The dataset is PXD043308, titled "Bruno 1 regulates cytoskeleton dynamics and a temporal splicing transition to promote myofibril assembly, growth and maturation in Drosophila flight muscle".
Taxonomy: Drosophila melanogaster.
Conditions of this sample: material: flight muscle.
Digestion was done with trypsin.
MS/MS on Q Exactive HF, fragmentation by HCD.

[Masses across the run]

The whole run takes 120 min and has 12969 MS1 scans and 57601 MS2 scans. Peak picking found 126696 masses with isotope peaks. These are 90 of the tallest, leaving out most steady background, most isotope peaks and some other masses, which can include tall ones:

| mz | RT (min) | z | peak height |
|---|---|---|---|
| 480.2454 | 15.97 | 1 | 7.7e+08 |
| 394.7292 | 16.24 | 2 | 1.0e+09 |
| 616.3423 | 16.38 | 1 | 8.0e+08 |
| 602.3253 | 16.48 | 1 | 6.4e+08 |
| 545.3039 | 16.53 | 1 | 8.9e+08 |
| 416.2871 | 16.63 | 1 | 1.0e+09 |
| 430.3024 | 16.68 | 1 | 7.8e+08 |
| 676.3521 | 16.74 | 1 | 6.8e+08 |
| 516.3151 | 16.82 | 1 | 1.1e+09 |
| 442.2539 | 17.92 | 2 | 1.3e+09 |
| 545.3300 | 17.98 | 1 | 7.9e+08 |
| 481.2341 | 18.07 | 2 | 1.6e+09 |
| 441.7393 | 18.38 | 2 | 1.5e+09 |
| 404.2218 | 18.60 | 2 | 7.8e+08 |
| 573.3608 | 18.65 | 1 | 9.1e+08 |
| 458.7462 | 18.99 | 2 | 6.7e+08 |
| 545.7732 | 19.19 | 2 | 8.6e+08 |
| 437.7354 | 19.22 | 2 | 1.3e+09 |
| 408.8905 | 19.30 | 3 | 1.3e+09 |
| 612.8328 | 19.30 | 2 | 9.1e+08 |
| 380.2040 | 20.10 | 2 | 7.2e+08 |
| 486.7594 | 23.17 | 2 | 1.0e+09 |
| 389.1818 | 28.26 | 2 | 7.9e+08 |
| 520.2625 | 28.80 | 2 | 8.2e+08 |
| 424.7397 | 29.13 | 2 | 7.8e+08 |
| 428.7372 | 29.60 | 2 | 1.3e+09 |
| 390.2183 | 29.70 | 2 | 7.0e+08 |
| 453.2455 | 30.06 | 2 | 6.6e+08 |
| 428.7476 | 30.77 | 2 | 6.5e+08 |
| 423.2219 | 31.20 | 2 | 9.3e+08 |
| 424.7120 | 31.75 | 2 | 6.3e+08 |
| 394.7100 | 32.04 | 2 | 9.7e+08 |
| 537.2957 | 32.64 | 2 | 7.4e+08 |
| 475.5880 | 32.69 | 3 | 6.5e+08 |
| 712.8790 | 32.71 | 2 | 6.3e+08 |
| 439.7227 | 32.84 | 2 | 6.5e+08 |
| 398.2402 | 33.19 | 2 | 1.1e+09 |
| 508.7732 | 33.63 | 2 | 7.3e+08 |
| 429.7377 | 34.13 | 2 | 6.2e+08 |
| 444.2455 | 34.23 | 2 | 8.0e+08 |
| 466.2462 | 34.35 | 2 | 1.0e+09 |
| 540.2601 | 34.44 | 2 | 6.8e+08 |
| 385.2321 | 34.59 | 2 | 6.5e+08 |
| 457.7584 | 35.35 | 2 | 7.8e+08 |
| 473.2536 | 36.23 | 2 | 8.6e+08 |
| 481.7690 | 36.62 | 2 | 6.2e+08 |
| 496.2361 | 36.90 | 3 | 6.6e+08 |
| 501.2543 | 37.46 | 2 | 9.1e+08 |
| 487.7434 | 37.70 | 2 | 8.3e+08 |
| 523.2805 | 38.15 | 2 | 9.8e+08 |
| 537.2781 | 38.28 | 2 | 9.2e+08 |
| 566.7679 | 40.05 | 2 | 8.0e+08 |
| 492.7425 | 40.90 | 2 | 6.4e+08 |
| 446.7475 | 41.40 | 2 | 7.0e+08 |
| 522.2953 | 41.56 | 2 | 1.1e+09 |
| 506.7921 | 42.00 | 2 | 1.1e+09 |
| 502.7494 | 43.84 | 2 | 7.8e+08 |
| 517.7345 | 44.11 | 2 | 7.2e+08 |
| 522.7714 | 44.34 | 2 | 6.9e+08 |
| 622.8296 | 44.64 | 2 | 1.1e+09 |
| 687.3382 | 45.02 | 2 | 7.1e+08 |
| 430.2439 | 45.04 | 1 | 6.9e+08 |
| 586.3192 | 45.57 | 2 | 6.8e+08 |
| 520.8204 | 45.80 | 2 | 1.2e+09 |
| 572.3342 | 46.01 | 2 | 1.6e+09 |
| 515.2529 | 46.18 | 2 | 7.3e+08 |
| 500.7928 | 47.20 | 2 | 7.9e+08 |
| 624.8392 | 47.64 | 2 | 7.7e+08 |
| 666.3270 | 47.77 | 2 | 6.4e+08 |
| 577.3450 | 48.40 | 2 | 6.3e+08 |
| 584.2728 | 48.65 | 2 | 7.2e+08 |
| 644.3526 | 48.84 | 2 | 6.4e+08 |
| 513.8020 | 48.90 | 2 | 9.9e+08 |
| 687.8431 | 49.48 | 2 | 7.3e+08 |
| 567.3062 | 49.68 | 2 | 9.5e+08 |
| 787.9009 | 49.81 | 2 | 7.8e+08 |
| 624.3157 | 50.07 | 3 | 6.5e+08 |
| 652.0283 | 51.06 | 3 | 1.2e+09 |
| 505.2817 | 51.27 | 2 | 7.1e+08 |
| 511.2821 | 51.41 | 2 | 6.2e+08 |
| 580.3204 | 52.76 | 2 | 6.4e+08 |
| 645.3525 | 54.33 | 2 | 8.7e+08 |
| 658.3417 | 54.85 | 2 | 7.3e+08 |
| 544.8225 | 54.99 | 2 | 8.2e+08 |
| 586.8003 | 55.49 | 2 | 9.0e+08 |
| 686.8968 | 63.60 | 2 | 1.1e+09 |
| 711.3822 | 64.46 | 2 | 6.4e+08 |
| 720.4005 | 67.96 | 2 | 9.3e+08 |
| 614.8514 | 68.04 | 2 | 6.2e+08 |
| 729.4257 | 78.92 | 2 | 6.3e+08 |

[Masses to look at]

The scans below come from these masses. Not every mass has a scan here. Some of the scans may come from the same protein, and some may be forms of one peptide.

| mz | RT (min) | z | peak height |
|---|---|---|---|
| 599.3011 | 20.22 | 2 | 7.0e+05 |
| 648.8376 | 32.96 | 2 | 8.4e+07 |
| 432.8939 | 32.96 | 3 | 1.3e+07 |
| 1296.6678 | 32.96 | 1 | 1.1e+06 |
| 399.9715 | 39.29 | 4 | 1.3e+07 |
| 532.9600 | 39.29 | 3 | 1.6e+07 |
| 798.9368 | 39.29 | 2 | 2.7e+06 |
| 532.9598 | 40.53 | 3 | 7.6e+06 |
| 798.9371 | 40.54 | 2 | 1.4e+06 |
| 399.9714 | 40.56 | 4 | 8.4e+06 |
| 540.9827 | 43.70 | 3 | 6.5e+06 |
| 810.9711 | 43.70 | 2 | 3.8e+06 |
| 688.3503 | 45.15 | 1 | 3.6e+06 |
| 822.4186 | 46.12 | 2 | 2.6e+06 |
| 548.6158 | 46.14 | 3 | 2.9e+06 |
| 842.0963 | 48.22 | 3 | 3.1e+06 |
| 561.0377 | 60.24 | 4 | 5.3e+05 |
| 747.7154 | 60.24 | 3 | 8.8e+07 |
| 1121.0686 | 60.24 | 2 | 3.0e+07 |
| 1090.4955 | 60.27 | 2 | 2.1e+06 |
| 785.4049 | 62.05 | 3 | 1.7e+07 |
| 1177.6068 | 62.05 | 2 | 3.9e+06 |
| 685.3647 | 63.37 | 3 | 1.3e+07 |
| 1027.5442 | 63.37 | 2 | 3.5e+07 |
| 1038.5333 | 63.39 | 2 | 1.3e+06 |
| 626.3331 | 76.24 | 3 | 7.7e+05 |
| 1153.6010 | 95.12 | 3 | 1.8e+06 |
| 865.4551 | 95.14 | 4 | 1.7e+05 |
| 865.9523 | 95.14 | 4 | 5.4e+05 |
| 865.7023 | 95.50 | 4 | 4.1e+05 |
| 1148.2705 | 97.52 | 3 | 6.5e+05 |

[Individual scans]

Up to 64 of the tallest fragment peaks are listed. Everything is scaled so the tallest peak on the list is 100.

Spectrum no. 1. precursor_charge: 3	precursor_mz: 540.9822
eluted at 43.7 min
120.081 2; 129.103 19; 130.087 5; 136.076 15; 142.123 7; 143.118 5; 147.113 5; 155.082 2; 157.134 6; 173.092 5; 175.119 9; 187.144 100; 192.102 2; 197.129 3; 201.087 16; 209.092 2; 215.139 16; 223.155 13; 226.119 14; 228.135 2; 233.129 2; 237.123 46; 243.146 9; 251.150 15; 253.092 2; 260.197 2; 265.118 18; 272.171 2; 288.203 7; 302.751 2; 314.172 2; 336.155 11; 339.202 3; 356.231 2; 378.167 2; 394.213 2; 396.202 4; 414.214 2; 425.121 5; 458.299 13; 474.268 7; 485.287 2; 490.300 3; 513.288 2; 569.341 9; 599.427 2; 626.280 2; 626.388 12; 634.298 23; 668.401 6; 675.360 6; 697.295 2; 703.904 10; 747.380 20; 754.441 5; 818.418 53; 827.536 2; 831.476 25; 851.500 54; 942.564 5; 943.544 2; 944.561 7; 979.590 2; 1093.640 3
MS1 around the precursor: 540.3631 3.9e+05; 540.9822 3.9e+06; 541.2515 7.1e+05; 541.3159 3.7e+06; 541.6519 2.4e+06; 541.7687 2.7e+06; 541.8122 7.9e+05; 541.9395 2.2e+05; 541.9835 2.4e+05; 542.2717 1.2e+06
ID: TIAELNKPGAPAPTLK (99%)
Ion assignments:
y1+	147.113
y2+	260.197
y4+	458.299
y6+	626.388
y8+	754.441
y9+	851.500
y10+	979.590
y10++	490.300
y11+	1093.640
y14++	703.904
b2+	215.139
y1-H2O+	129.103
y1-NH3+	130.087
b2-H2O+	197.129
a2+	187.144
int(PGA)	226.119
int(IAE)	314.172
int(LNK)	356.231

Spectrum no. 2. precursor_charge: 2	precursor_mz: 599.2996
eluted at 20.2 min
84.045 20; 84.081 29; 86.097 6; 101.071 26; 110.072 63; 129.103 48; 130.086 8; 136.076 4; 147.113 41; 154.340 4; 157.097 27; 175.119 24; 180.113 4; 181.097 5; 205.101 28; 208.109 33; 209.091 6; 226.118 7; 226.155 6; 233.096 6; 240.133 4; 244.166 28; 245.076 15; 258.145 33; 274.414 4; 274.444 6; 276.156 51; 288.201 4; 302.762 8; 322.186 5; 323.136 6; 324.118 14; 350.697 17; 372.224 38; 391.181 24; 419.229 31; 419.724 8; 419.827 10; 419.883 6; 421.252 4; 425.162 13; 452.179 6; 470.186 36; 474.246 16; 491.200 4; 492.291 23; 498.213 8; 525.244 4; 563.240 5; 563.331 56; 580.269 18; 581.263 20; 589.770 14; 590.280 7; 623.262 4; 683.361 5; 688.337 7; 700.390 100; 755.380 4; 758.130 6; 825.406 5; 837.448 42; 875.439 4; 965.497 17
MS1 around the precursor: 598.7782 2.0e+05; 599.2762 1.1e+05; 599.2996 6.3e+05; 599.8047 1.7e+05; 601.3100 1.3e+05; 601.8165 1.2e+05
ID: TMQHHAAVFR (99%)
Ion assignments:
y1+	175.119
y2+	322.186
y3+	421.252
y4+	492.291
y5+	563.331
y6+	700.390
y6++	350.697
y7+	837.448
y7++	419.229
y8+	965.497
b2+	233.096
b4+	498.213
y6-NH3+	683.361
a2+	205.101
Q-NH3 immonium	84.045
Q immonium	101.071
H immonium	110.072

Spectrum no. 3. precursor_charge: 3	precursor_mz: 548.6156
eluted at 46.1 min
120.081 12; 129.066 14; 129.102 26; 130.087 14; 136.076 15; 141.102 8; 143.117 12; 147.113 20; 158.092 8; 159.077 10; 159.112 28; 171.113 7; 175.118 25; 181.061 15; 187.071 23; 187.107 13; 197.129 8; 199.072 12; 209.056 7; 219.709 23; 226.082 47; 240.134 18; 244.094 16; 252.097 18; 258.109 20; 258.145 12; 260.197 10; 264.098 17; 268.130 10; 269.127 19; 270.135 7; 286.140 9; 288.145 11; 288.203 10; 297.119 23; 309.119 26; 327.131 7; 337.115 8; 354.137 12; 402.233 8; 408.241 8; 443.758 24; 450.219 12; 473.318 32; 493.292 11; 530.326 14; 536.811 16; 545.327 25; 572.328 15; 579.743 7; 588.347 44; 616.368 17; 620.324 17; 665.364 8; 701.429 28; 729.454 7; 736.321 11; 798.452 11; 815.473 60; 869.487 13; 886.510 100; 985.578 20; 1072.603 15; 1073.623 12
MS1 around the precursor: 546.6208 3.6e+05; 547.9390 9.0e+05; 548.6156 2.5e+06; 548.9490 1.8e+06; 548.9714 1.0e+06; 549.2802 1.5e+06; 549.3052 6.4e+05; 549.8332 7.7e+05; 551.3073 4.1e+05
ID: ENAGEASVANLDK[Carbamidomethyl]LR (90%)
Ion assignments:
y1+	175.118
y2+	288.203
y3+	473.318
y4+	588.347
y5+	701.429
y6+	815.473
y6++	408.241
y7+	886.510
y7++	443.758
y8+	985.578
y8++	493.292
y9+	1072.603
y9++	536.811
y10++	572.328
y12++	665.364
b2+	244.094
y1-NH3+	158.092
y6-NH3+	798.452
y7-NH3+	869.487
b2-H2O+	226.082
b3-H2O+	297.119
b4-H2O+	354.137
int(AG)	129.066
int(VA-CO)	143.117
int(AS)	159.077
int(SV-CO)	159.112
int(VA)	171.113
int(GE)	187.071
int(SV)	187.107
int(ASV-H2O)	240.134
int(AGE)	258.109
int(ASV)	258.145

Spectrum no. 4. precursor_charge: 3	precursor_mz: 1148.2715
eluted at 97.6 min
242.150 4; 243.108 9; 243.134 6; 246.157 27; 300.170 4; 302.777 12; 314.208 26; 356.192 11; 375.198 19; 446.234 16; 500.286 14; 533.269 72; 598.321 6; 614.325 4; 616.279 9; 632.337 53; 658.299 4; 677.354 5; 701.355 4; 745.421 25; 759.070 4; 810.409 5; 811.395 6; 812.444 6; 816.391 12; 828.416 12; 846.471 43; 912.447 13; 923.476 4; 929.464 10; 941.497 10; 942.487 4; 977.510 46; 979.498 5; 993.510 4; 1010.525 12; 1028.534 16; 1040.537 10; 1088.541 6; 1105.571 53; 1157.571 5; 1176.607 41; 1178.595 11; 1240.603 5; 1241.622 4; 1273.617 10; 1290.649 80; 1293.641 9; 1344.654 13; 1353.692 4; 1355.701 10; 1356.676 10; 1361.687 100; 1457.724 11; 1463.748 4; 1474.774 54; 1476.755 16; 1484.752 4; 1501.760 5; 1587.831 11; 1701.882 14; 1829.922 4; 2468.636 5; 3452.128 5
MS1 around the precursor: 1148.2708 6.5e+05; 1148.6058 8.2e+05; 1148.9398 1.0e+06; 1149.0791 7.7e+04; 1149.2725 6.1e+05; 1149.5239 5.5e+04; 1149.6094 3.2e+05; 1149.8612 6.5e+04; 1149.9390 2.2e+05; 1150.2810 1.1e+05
ID: SLIWNSDLVETLELQNLLANAQMTIVSAEAR (99%)
Ion assignments:
y2+	246.157
y3+	375.198
y4+	446.234
y5+	533.269
y6+	632.337
y7+	745.421
y8+	846.471
y9+	977.510
y10+	1105.571
y11+	1176.607
y12+	1290.649
y13+	1361.687
y14+	1474.774
y15+	1587.831
y16+	1701.882
b3+	314.208
b4+	500.286
b5+	614.325
b6+	701.355
b7+	816.391
b8+	929.464
b9+	1028.534
b10+	1157.571
y10-NH3+	1088.541
y12-NH3+	1273.617
y13-NH3+	1344.654
y14-NH3+	1457.724
y27-NH3++	1463.748
b8-NH3+	912.447
b9-H2O+	1010.525
b11-NH3+	1241.622
b12-H2O+	1353.692
int(LQ)	242.150
int(QN)	243.108
int(LE)	243.134
int(IW)	300.170
int(LQN)	356.192

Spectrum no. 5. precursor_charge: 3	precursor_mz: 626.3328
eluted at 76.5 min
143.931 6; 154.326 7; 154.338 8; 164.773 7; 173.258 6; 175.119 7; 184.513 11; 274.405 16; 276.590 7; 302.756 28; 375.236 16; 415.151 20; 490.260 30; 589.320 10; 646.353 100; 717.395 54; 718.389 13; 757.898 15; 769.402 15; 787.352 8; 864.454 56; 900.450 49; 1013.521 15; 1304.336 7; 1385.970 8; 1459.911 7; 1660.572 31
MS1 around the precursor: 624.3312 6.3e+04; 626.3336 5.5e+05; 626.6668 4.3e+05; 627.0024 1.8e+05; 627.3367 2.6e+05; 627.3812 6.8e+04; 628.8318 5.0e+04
ID: LPGISETAMIFAGVDVTR (99%)
Ion assignments:
y1+	175.119
y3+	375.236
y4+	490.260
y5+	589.320
y6+	646.353
y7+	717.395
y8+	864.454
b8+	769.402
b9+	900.450
b10+	1013.521

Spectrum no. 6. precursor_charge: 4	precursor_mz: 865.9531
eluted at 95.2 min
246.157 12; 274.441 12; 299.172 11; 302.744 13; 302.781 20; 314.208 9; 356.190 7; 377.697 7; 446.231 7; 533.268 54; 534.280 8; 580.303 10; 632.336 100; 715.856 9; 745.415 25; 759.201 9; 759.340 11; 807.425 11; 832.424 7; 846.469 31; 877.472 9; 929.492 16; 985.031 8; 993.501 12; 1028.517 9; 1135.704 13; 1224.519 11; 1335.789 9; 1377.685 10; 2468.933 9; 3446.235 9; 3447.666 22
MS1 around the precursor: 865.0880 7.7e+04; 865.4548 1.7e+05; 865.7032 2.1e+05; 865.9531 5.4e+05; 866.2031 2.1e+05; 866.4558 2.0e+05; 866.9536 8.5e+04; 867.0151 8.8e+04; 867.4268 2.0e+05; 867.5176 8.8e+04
ID: SLIWNSDLVETLELQNLLANAQM[Oxidation]TIVSAEAR with an M+2 precursor (80%)
Ion assignments:
y2+	246.157
y4+	446.231
y5+	533.268
y6+	632.336
y7+	745.415
y8+	846.469
y9+	993.501
y13+	1377.685
b3+	314.208
int(LAN)	299.172

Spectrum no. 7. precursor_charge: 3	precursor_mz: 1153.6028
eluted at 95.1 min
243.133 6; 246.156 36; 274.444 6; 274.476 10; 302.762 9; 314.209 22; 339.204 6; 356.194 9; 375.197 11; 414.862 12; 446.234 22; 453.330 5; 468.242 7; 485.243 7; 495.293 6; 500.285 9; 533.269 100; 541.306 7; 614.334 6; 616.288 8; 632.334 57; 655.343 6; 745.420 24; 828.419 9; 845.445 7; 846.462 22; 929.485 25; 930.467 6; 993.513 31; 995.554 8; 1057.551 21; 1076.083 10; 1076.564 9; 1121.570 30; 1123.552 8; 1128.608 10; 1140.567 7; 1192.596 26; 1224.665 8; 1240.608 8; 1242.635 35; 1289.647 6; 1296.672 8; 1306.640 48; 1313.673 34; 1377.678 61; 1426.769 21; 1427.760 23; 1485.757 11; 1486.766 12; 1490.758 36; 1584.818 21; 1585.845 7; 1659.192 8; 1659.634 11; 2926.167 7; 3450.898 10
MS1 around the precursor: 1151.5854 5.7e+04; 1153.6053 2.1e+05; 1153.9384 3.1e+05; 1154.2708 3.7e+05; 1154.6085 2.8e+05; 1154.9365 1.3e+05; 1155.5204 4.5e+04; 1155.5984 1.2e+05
Compared with scan 4, this peptide measures about 15.99 Da heavier. Recurring here: scan 4's b8+, y2+, y3+, y4+, y5+, y6+, y7+ and y8+. Moved by the same mass: that scan's y9+ to 993.513, y10+ to 1121.570, y11+ to 1192.596, y12+ to 1306.640, y13+ to 1377.678.
ID: SLIWNSDLVETLELQNLLANAQM[Oxidation]TIVSAEAR (99%)
Ion assignments:
y2+	246.156
y3+	375.197
y4+	446.234
y5+	533.269
y6+	632.334
y7+	745.420
y8+	846.462
y9+	993.513
y10+	1121.570
y11+	1192.596
y12+	1306.640
y13+	1377.678
y14+	1490.758
b3+	314.209
b4+	500.285
b5+	614.334
b8+	929.485
y11-CH4SO+	1128.608
y12-CH4SO+	1242.635
y14-CH4SO+	1426.769
y15-H2O+	1585.845
y24-NH3++	1313.673
b10-NH3+	1140.567
b11-H2O+	1240.608
int(LE)	243.133
int(LQN)	356.194
y14-CH4SO+ M+1	1427.760

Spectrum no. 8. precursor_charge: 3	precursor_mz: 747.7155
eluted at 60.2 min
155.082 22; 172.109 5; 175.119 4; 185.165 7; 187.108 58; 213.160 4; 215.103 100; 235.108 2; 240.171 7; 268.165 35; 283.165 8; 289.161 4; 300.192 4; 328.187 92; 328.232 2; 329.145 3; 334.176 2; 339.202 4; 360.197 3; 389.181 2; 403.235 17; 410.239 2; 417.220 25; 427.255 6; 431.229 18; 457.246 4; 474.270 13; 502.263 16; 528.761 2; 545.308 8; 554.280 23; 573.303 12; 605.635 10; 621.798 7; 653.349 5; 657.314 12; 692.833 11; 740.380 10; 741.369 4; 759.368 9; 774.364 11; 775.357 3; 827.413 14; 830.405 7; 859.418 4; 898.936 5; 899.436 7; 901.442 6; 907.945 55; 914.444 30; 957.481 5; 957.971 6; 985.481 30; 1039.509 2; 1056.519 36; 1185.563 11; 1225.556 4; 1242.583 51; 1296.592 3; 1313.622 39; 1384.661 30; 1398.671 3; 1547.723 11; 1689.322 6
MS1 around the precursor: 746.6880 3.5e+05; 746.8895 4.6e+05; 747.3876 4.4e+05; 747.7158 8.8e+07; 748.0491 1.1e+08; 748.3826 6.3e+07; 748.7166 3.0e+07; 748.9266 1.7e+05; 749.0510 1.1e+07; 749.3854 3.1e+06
ID: DVIVPGLYAAGEAASSSVHGANR (99%)
Ion assignments:
y1+	175.119
y2+	289.161
y3+	360.197
y4+	417.220
y5+	554.280
y6+	653.349
y7+	740.380
y8+	827.413
y9+	914.444
y10+	985.481
y11+	1056.519
y11++	528.761
y12+	1185.563
y13+	1242.583
y13++	621.798
y14+	1313.622
y14++	657.314
y15+	1384.661
y15++	692.833
y16+	1547.723
y16++	774.364
y18++	859.418
y19++	907.945
y20++	957.481
b2+	215.103
b3+	328.187
b4+	427.255
y13-NH3+	1225.556
y14-NH3+	1296.592
y19-H2O++	898.936
y19-NH3++	899.436
a2+	187.108
a3+	300.192
int(PG)	155.082
int(VI-CO)	185.165
int(VI)	213.160
int(YA)	235.108
int(PGL)	268.165
int(AAGE)	329.145
int(GLY)	334.176
int(PGLY)	431.229
int(PGLYA)	502.263
int(PGLYAA)	573.303

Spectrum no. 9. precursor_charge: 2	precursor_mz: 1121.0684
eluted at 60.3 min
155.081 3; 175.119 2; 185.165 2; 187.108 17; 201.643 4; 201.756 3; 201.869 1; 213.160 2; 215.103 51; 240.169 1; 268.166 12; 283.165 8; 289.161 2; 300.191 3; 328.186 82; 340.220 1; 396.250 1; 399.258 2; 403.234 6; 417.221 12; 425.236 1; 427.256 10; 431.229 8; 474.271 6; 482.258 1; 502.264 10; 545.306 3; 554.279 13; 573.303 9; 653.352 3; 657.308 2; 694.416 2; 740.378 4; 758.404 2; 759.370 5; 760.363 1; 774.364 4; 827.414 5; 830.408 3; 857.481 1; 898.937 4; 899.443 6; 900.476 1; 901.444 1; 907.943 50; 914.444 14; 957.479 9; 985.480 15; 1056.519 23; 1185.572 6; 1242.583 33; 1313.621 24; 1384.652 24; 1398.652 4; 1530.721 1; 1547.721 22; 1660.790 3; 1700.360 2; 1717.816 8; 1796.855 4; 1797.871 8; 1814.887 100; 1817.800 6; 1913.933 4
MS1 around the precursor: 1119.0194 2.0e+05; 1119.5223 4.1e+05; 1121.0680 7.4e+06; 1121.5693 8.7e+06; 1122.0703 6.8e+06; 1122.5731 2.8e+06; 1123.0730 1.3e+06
The same neutral mass as scan 8, in a different charge state and at about the same time. The peaks in common include scan 8's y13+, y14+, y14++, y15+, y16+, y16++, y19++ and y20++.
ID: DVIVPGLYAAGEAASSSVHGANR (99%)
Ion assignments:
y1+	175.119
y2+	289.161
y4+	417.221
y5+	554.279
y6+	653.352
y7+	740.378
y8+	827.414
y9+	914.444
y10+	985.480
y11+	1056.519
y12+	1185.572
y13+	1242.583
y14+	1313.621
y14++	657.308
y15+	1384.652
y16+	1547.721
y16++	774.364
y17+	1660.790
y18+	1717.816
y19+	1814.887
y19++	907.943
y20+	1913.933
y20++	957.479
b2+	215.103
b3+	328.186
b4+	427.256
b7+	694.416
b8+	857.481
y19-H2O+	1796.855
y19-NH3+	1797.871
y19-H2O++	898.937
y19-NH3++	899.443
a2+	187.108
a3+	300.191
a4+	399.258
int(PG)	155.081
int(VI-CO)	185.165
int(VI)	213.160
int(PGL)	268.166
int(PGLY)	431.229
int(PGLYA)	502.264
int(PGLYAA)	573.303

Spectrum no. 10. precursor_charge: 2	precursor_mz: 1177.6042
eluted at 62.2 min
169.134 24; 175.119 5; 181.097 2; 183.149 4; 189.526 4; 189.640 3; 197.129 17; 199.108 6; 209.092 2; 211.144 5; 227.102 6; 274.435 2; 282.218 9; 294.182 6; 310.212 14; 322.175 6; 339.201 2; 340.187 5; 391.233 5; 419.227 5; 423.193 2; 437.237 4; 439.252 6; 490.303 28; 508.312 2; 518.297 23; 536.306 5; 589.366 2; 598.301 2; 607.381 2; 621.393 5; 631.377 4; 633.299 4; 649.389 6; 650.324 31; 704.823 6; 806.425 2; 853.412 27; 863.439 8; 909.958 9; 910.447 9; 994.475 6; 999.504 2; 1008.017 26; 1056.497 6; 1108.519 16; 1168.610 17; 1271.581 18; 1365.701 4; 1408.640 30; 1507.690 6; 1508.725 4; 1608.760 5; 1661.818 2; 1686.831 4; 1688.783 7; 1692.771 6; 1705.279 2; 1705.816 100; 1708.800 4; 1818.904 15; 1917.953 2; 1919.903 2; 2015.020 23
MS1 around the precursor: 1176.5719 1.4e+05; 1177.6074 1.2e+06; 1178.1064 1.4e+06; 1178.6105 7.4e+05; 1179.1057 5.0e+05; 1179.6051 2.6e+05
ID: EPIPVLPTVHYNMGGVPTNYR (99%)
Ion assignments:
y1+	175.119
y5+	650.324
y7+	806.425
y8+	863.439
y9+	994.475
y10+	1108.519
y11+	1271.581
y12+	1408.640
y12++	704.823
y13+	1507.690
y14+	1608.760
y15+	1705.816
y15++	853.412
y16+	1818.904
y16++	909.958
y17+	1917.953
y18+	2015.020
y18++	1008.017
b2+	227.102
b3+	340.187
b4+	437.237
b5+	536.306
b6+	649.389
y5-NH3+	633.299
y15-NH3+	1688.783
y18-NH3++	999.504
b2-H2O+	209.092
b3-H2O+	322.175
b4-H2O+	419.227
b5-H2O+	518.297
b6-H2O+	631.377
a2+	199.108
a5+	508.312
a6+	621.393
p-H2O++	1168.610
int(PV-CO)	169.134
int(PI-CO)	183.149
int(PV)	197.129
int(PI)	211.144
int(IPV)	310.212
int(PTVHY)	598.301
int(PVLPTV)	607.381

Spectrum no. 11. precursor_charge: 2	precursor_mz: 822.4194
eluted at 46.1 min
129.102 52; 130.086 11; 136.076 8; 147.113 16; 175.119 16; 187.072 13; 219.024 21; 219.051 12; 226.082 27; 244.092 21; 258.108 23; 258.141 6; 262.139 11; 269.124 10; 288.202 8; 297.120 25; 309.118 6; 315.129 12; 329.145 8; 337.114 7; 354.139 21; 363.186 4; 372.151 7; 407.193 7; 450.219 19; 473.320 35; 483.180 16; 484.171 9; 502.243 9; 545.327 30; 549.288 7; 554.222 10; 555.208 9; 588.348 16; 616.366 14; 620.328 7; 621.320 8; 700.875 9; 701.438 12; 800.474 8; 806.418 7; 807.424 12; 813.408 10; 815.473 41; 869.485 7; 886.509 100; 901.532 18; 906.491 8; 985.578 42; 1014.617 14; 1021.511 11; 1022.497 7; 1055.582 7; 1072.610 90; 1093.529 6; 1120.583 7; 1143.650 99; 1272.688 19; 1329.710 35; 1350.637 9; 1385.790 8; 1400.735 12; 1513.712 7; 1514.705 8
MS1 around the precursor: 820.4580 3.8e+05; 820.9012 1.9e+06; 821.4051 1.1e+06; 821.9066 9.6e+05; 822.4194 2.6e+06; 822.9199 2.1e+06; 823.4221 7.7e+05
Same neutral mass as scan 3, in a different charge state and at about the same time. Recurring here: scan 3's y1+, y2+, y3+, y4+, y6+, y7+, y8+ and y9+.
ID: ENAGEASVANLDK[Carbamidomethyl]LR (90%)
Ion assignments:
y1+	175.119
y2+	288.202
y3+	473.320
y4+	588.348
y6+	815.473
y7+	886.509
y8+	985.578
y9+	1072.610
y10+	1143.650
y11+	1272.688
y12+	1329.710
y13+	1400.735
y13++	700.875
b2+	244.092
b3+	315.129
b4+	372.151
y7-NH3+	869.485
y9-NH3+	1055.582
b2-H2O+	226.082
b3-H2O+	297.120
b4-H2O+	354.139
b5-H2O+	483.180
b5-NH3+	484.171
b6-H2O+	554.222
b6-NH3+	555.208
p-H2O++	813.408
int(GE)	187.072
int(AGE)	258.108
int(AGEA)	329.145

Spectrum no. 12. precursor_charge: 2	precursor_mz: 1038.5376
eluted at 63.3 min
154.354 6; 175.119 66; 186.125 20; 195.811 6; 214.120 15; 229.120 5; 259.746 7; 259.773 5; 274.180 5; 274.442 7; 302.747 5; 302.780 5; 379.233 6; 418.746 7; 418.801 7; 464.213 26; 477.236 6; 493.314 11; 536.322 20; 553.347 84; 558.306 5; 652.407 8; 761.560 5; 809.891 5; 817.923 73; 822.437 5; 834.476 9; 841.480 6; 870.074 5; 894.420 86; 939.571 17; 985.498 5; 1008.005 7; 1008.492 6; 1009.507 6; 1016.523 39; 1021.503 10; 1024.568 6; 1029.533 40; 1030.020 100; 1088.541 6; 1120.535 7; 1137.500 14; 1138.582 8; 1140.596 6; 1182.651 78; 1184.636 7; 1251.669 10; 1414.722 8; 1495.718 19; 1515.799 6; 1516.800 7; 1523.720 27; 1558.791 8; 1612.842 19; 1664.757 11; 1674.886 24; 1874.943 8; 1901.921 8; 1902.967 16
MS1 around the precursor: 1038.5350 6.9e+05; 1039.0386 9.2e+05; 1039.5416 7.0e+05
ID: NVIDTTLDNEVSTVPPAIR and a sodium ion in place of a proton (+21.982 Da), position not fixed by the fragments (40%)
Ion assignments:
y1+	175.119
y5+	553.347
y6+	652.407
y9+	939.571
y11+	1182.651
y15+	1612.842
b2+	214.120
b4+	464.213
b8+	894.420
b10+	1137.500
b14+	1523.720
b18+	1901.921
y5-NH3+	536.322
a2+	186.125
a14+	1495.718
p-H2O++	1029.533
p-NH3++	1030.020
int(LD)	229.120
int(PPAI)	379.233

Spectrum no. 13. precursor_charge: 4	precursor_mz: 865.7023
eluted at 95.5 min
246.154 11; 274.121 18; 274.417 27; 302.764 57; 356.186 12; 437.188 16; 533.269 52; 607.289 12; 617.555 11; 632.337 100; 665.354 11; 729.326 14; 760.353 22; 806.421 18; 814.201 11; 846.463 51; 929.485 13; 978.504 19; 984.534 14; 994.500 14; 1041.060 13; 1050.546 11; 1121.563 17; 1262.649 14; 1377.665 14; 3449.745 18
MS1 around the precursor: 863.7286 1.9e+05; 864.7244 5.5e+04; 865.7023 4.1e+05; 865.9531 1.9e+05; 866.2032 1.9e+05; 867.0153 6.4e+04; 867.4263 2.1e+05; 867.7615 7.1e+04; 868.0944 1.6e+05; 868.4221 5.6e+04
ID: SLIWNSDLVETLELQNLLANAQM[Oxidation]TIVSAEAR with an M+1 precursor (55%)
Ion assignments:
y2+	246.154
y5+	533.269
y6+	632.337
y8+	846.463
y10+	1121.563
y13+	1377.665
b8+	929.485

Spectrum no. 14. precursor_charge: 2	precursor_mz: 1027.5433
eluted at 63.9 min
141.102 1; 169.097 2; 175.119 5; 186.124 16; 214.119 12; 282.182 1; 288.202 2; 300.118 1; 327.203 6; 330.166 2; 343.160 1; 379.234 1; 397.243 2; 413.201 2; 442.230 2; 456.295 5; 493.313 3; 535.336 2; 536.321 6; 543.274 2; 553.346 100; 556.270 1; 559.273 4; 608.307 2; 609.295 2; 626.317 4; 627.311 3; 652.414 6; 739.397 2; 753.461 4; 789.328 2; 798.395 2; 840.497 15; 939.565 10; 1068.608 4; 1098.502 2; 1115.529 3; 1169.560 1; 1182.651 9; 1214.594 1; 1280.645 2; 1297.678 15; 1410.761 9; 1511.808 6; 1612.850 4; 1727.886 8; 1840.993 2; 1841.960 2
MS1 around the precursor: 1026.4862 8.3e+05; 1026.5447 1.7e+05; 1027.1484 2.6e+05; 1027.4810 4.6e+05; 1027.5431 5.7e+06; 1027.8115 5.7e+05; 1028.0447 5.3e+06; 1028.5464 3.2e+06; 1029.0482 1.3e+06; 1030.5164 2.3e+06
ID: NVIDTTLDNEVSTVPPAIR (99%)
Ion assignments:
y1+	175.119
y2+	288.202
y4+	456.295
y5+	553.346
y6+	652.414
y7+	753.461
y8+	840.497
y9+	939.565
y10+	1068.608
y11+	1182.651
y12+	1297.678
y13+	1410.761
y14+	1511.808
y15+	1612.850
y16+	1727.886
b2+	214.119
b3+	327.203
b4+	442.230
b5+	543.274
b10+	1115.529
b11+	1214.594
y5-NH3+	536.321
y12-NH3+	1280.645
b6-H2O+	626.317
b7-H2O+	739.397
b10-NH3+	1098.502
a2+	186.124
int(PA-CO)	141.102
int(PA)	169.097
int(PAI)	282.182
int(IDT)	330.166
int(LDN)	343.160
int(PPAI)	379.234

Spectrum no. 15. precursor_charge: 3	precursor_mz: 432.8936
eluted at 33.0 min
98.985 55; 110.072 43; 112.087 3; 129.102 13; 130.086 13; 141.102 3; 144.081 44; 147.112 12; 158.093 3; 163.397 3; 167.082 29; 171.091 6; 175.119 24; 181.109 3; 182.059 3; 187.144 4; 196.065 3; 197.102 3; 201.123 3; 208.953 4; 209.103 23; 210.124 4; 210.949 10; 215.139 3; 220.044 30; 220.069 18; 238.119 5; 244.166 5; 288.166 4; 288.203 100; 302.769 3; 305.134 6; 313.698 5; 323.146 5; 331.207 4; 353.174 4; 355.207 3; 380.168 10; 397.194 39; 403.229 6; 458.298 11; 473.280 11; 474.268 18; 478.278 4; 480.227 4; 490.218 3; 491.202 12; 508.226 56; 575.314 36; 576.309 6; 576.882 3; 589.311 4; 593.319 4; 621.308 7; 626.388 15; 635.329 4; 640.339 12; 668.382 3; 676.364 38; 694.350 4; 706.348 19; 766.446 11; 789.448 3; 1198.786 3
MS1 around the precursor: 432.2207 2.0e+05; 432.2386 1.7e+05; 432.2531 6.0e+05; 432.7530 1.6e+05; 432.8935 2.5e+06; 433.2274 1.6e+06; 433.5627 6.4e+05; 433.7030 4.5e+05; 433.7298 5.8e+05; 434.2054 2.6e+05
ID: HANGQITTADLR (99%)
Ion assignments:
y1+	175.119
y2+	288.203
y3+	403.229
y4+	474.268
y5+	575.314
y6+	676.364
y7+	789.448
b2+	209.103
b3+	323.146
b4+	380.168
b5+	508.226
b6+	621.308
y1-NH3+	158.093
b3-H2O+	305.134
b5-H2O+	490.218
b5-NH3+	491.202
b7-NH3++	353.174
a2+	181.109
a6+	593.319
int(IT-CO)	187.144
int(IT)	215.139
H immonium	110.072
R-NH3 immonium	112.087

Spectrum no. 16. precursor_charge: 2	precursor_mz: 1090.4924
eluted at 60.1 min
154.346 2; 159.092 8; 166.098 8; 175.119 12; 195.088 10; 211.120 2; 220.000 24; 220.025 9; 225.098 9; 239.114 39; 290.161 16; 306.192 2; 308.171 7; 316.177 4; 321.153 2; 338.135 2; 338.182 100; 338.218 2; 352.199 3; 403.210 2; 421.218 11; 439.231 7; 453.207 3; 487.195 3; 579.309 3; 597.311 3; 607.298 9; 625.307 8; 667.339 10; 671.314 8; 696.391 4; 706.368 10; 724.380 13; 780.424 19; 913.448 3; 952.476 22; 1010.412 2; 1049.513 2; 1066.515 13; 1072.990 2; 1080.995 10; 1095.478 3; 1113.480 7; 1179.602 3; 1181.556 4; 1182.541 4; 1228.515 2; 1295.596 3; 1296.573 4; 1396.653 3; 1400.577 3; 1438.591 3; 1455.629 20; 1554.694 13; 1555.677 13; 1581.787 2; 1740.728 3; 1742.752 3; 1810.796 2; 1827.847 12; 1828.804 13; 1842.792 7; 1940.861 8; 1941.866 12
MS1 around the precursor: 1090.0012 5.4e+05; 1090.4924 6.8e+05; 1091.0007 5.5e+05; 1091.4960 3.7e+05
ID: HTLSWVC[Carbamidomethyl]NDN[Deamidated]GDITLDYR (90%)
Ion assignments:
y1+	175.119
y2+	338.182
y3+	453.207
y5+	667.339
y6+	780.424
y8+	952.476
y10+	1182.541
y11+	1296.573
y13+	1555.677
y15+	1828.804
y16+	1941.866
b2+	239.114
b3+	352.199
b4+	439.231
b5+	625.307
b6+	724.380
b9+	1113.480
b10+	1228.515
b12+	1400.577
b16+	1842.792
y2-NH3+	321.153
y12-H2O+	1438.591
y15-H2O+	1810.796
b4-H2O+	421.218
b5-H2O+	607.298
b6-H2O+	706.368
b9-H2O+	1095.478
a2+	211.120
W immonium	159.092

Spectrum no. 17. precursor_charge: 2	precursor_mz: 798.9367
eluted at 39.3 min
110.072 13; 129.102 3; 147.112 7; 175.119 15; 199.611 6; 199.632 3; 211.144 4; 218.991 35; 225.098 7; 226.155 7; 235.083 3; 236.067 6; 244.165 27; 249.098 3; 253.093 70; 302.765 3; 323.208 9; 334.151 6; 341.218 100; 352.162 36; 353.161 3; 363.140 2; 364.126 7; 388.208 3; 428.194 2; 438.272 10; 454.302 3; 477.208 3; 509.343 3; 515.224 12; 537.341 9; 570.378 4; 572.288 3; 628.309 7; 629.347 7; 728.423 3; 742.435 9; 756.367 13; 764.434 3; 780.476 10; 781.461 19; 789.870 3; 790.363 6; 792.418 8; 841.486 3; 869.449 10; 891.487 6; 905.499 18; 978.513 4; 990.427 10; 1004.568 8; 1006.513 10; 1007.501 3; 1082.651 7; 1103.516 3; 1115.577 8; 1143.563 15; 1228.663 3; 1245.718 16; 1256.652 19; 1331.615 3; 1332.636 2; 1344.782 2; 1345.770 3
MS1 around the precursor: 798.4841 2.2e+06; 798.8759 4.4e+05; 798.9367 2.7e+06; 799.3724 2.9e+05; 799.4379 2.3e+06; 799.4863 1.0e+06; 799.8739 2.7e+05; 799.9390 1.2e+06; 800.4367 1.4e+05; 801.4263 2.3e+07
ID: DHVYLQLHHLPPK (99%)
Ion assignments:
y1+	147.112
y2+	244.165
y3+	341.218
y4+	454.302
y6+	728.423
y9+	1082.651
y10+	1245.718
y11+	1344.782
b2+	253.093
b3+	352.162
b4+	515.224
b5+	628.309
b6+	756.367
b7+	869.449
b8+	1006.513
b9+	1143.563
b9++	572.288
b10+	1256.652
y1-H2O+	129.102
y2-H2O+	226.155
y3-H2O+	323.208
b2-H2O+	235.083
b3-H2O+	334.151
a2+	225.098
a8+	978.513
a9+	1115.577
a10+	1228.663
int(LP)	211.144
int(LHH)	388.208
H immonium	110.072

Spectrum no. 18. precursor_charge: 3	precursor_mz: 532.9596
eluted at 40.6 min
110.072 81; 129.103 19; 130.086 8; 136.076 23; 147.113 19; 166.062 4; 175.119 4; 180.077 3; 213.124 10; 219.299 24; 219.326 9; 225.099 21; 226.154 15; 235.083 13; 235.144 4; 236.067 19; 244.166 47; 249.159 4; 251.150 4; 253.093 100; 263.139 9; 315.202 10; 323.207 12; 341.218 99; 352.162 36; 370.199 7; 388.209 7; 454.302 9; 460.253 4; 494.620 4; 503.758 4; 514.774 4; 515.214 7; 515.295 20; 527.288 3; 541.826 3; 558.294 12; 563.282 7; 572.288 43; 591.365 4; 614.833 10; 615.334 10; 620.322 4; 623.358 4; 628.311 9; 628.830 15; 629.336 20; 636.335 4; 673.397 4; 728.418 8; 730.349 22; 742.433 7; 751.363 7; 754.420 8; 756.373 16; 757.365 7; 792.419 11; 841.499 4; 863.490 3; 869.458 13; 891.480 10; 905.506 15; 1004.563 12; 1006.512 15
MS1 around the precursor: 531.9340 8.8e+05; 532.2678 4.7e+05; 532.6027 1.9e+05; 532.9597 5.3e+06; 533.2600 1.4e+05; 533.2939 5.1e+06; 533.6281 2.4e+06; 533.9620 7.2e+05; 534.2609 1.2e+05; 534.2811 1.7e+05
The same neutral mass as scan 17, at another charge. Shared peaks include scan 17's b7+, b8+, b9++, y1+, y2+, y3+, y4+ and y6+.
ID: DHVYLQLHHLPPK (99%)
Ion assignments:
y1+	147.113
y2+	244.166
y3+	341.218
y4+	454.302
y5+	591.365
y6+	728.418
y7+	841.499
y9++	541.826
y10++	623.358
y12+++	494.620
b2+	253.093
b3+	352.162
b5+	628.311
b6+	756.373
b7+	869.458
b8+	1006.512
b8++	503.758
b9++	572.288
b10++	628.830
y1-H2O+	129.103
y1-NH3+	130.086
y2-H2O+	226.154
y3-H2O+	323.207
b2-H2O+	235.083
b9-H2O++	563.282
b10-NH3++	620.322
a2+	225.099
p-NH3+++	527.288
int(VY-CO)	235.144
int(LH)	251.150
int(VY)	263.139
int(LHH)	388.209
H immonium	110.072
Y immonium	136.076
b10++ M+1	629.336

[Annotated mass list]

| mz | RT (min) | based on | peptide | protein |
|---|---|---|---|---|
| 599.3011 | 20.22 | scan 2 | TMQHHAAVFR | SdhA |
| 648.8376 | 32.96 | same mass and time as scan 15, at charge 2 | HANGQITTADLR | SdhA |
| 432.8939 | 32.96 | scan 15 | HANGQITTADLR | SdhA |
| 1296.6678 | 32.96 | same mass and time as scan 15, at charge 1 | HANGQITTADLR | SdhA |
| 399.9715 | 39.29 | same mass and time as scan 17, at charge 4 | DHVYLQLHHLPPK | SdhA |
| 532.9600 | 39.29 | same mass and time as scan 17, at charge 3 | DHVYLQLHHLPPK | SdhA |
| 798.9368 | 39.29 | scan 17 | DHVYLQLHHLPPK | SdhA |
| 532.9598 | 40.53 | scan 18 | DHVYLQLHHLPPK | SdhA |
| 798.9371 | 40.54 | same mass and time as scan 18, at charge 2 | DHVYLQLHHLPPK | SdhA |
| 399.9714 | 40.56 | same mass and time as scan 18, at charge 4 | DHVYLQLHHLPPK | SdhA |
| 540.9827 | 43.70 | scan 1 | TIAELNKPGAPAPTLK | SdhA |
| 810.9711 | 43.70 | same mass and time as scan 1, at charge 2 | TIAELNKPGAPAPTLK | SdhA |
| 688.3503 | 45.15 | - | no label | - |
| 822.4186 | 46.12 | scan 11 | ENAGEASVANLDK[Carbamidomethyl]LR | SdhA |
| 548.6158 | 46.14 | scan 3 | ENAGEASVANLDK[Carbamidomethyl]LR | SdhA |
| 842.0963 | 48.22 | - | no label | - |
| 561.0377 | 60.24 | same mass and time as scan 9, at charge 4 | DVIVPGLYAAGEAASSSVHGANR | SdhA |
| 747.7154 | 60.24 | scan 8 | DVIVPGLYAAGEAASSSVHGANR | SdhA |
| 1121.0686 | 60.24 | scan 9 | DVIVPGLYAAGEAASSSVHGANR | SdhA |
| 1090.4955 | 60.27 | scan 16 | HTLSWVC[Carbamidomethyl]NDN[Deamidated]GDITLDYR | SdhA |
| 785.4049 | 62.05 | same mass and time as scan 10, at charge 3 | EPIPVLPTVHYNMGGVPTNYR | SdhA |
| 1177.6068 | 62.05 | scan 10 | EPIPVLPTVHYNMGGVPTNYR | SdhA |
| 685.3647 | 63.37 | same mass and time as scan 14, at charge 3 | NVIDTTLDNEVSTVPPAIR | SdhA |
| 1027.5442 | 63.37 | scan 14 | NVIDTTLDNEVSTVPPAIR | SdhA |
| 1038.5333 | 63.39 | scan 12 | NVIDTTLDNEVSTVPPAIR with a sodium ion in place of a proton (+21.982 Da) (unlocalised) (only a guess) | SdhA, if the peptide is right |
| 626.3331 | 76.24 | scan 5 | LPGISETAMIFAGVDVTR | SdhA |
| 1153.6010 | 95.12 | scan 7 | SLIWNSDLVETLELQNLLANAQM[Oxidation]TIVSAEAR | SdhA |
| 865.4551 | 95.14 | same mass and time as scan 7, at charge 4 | SLIWNSDLVETLELQNLLANAQM[Oxidation]TIVSAEAR | SdhA |
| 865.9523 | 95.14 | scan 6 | SLIWNSDLVETLELQNLLANAQM[Oxidation]TIVSAEAR with an M+2 precursor (uncertain) | SdhA, if the peptide is right |
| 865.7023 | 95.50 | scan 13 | SLIWNSDLVETLELQNLLANAQM[Oxidation]TIVSAEAR with an M+1 precursor (uncertain) | SdhA, if the peptide is right |
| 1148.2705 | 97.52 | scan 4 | SLIWNSDLVETLELQNLLANAQMTIVSAEAR | SdhA |

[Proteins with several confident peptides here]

- Scans 1, 2, 3, 4, 5, 7, 8, 9, 10, 11, 14, 15, 16, 17 and 18: 11 peptides of Succinate dehydrogenase [ubiquinone] flavoprotein subunit, mitochondrial (SdhA, Q94523). These scans cover residues 359-371, 377-415, 427-449, 468-510, 516-525, 553-583 and 623-659 of its 661 residues. Scans 6, 12 and 13 may belong here too.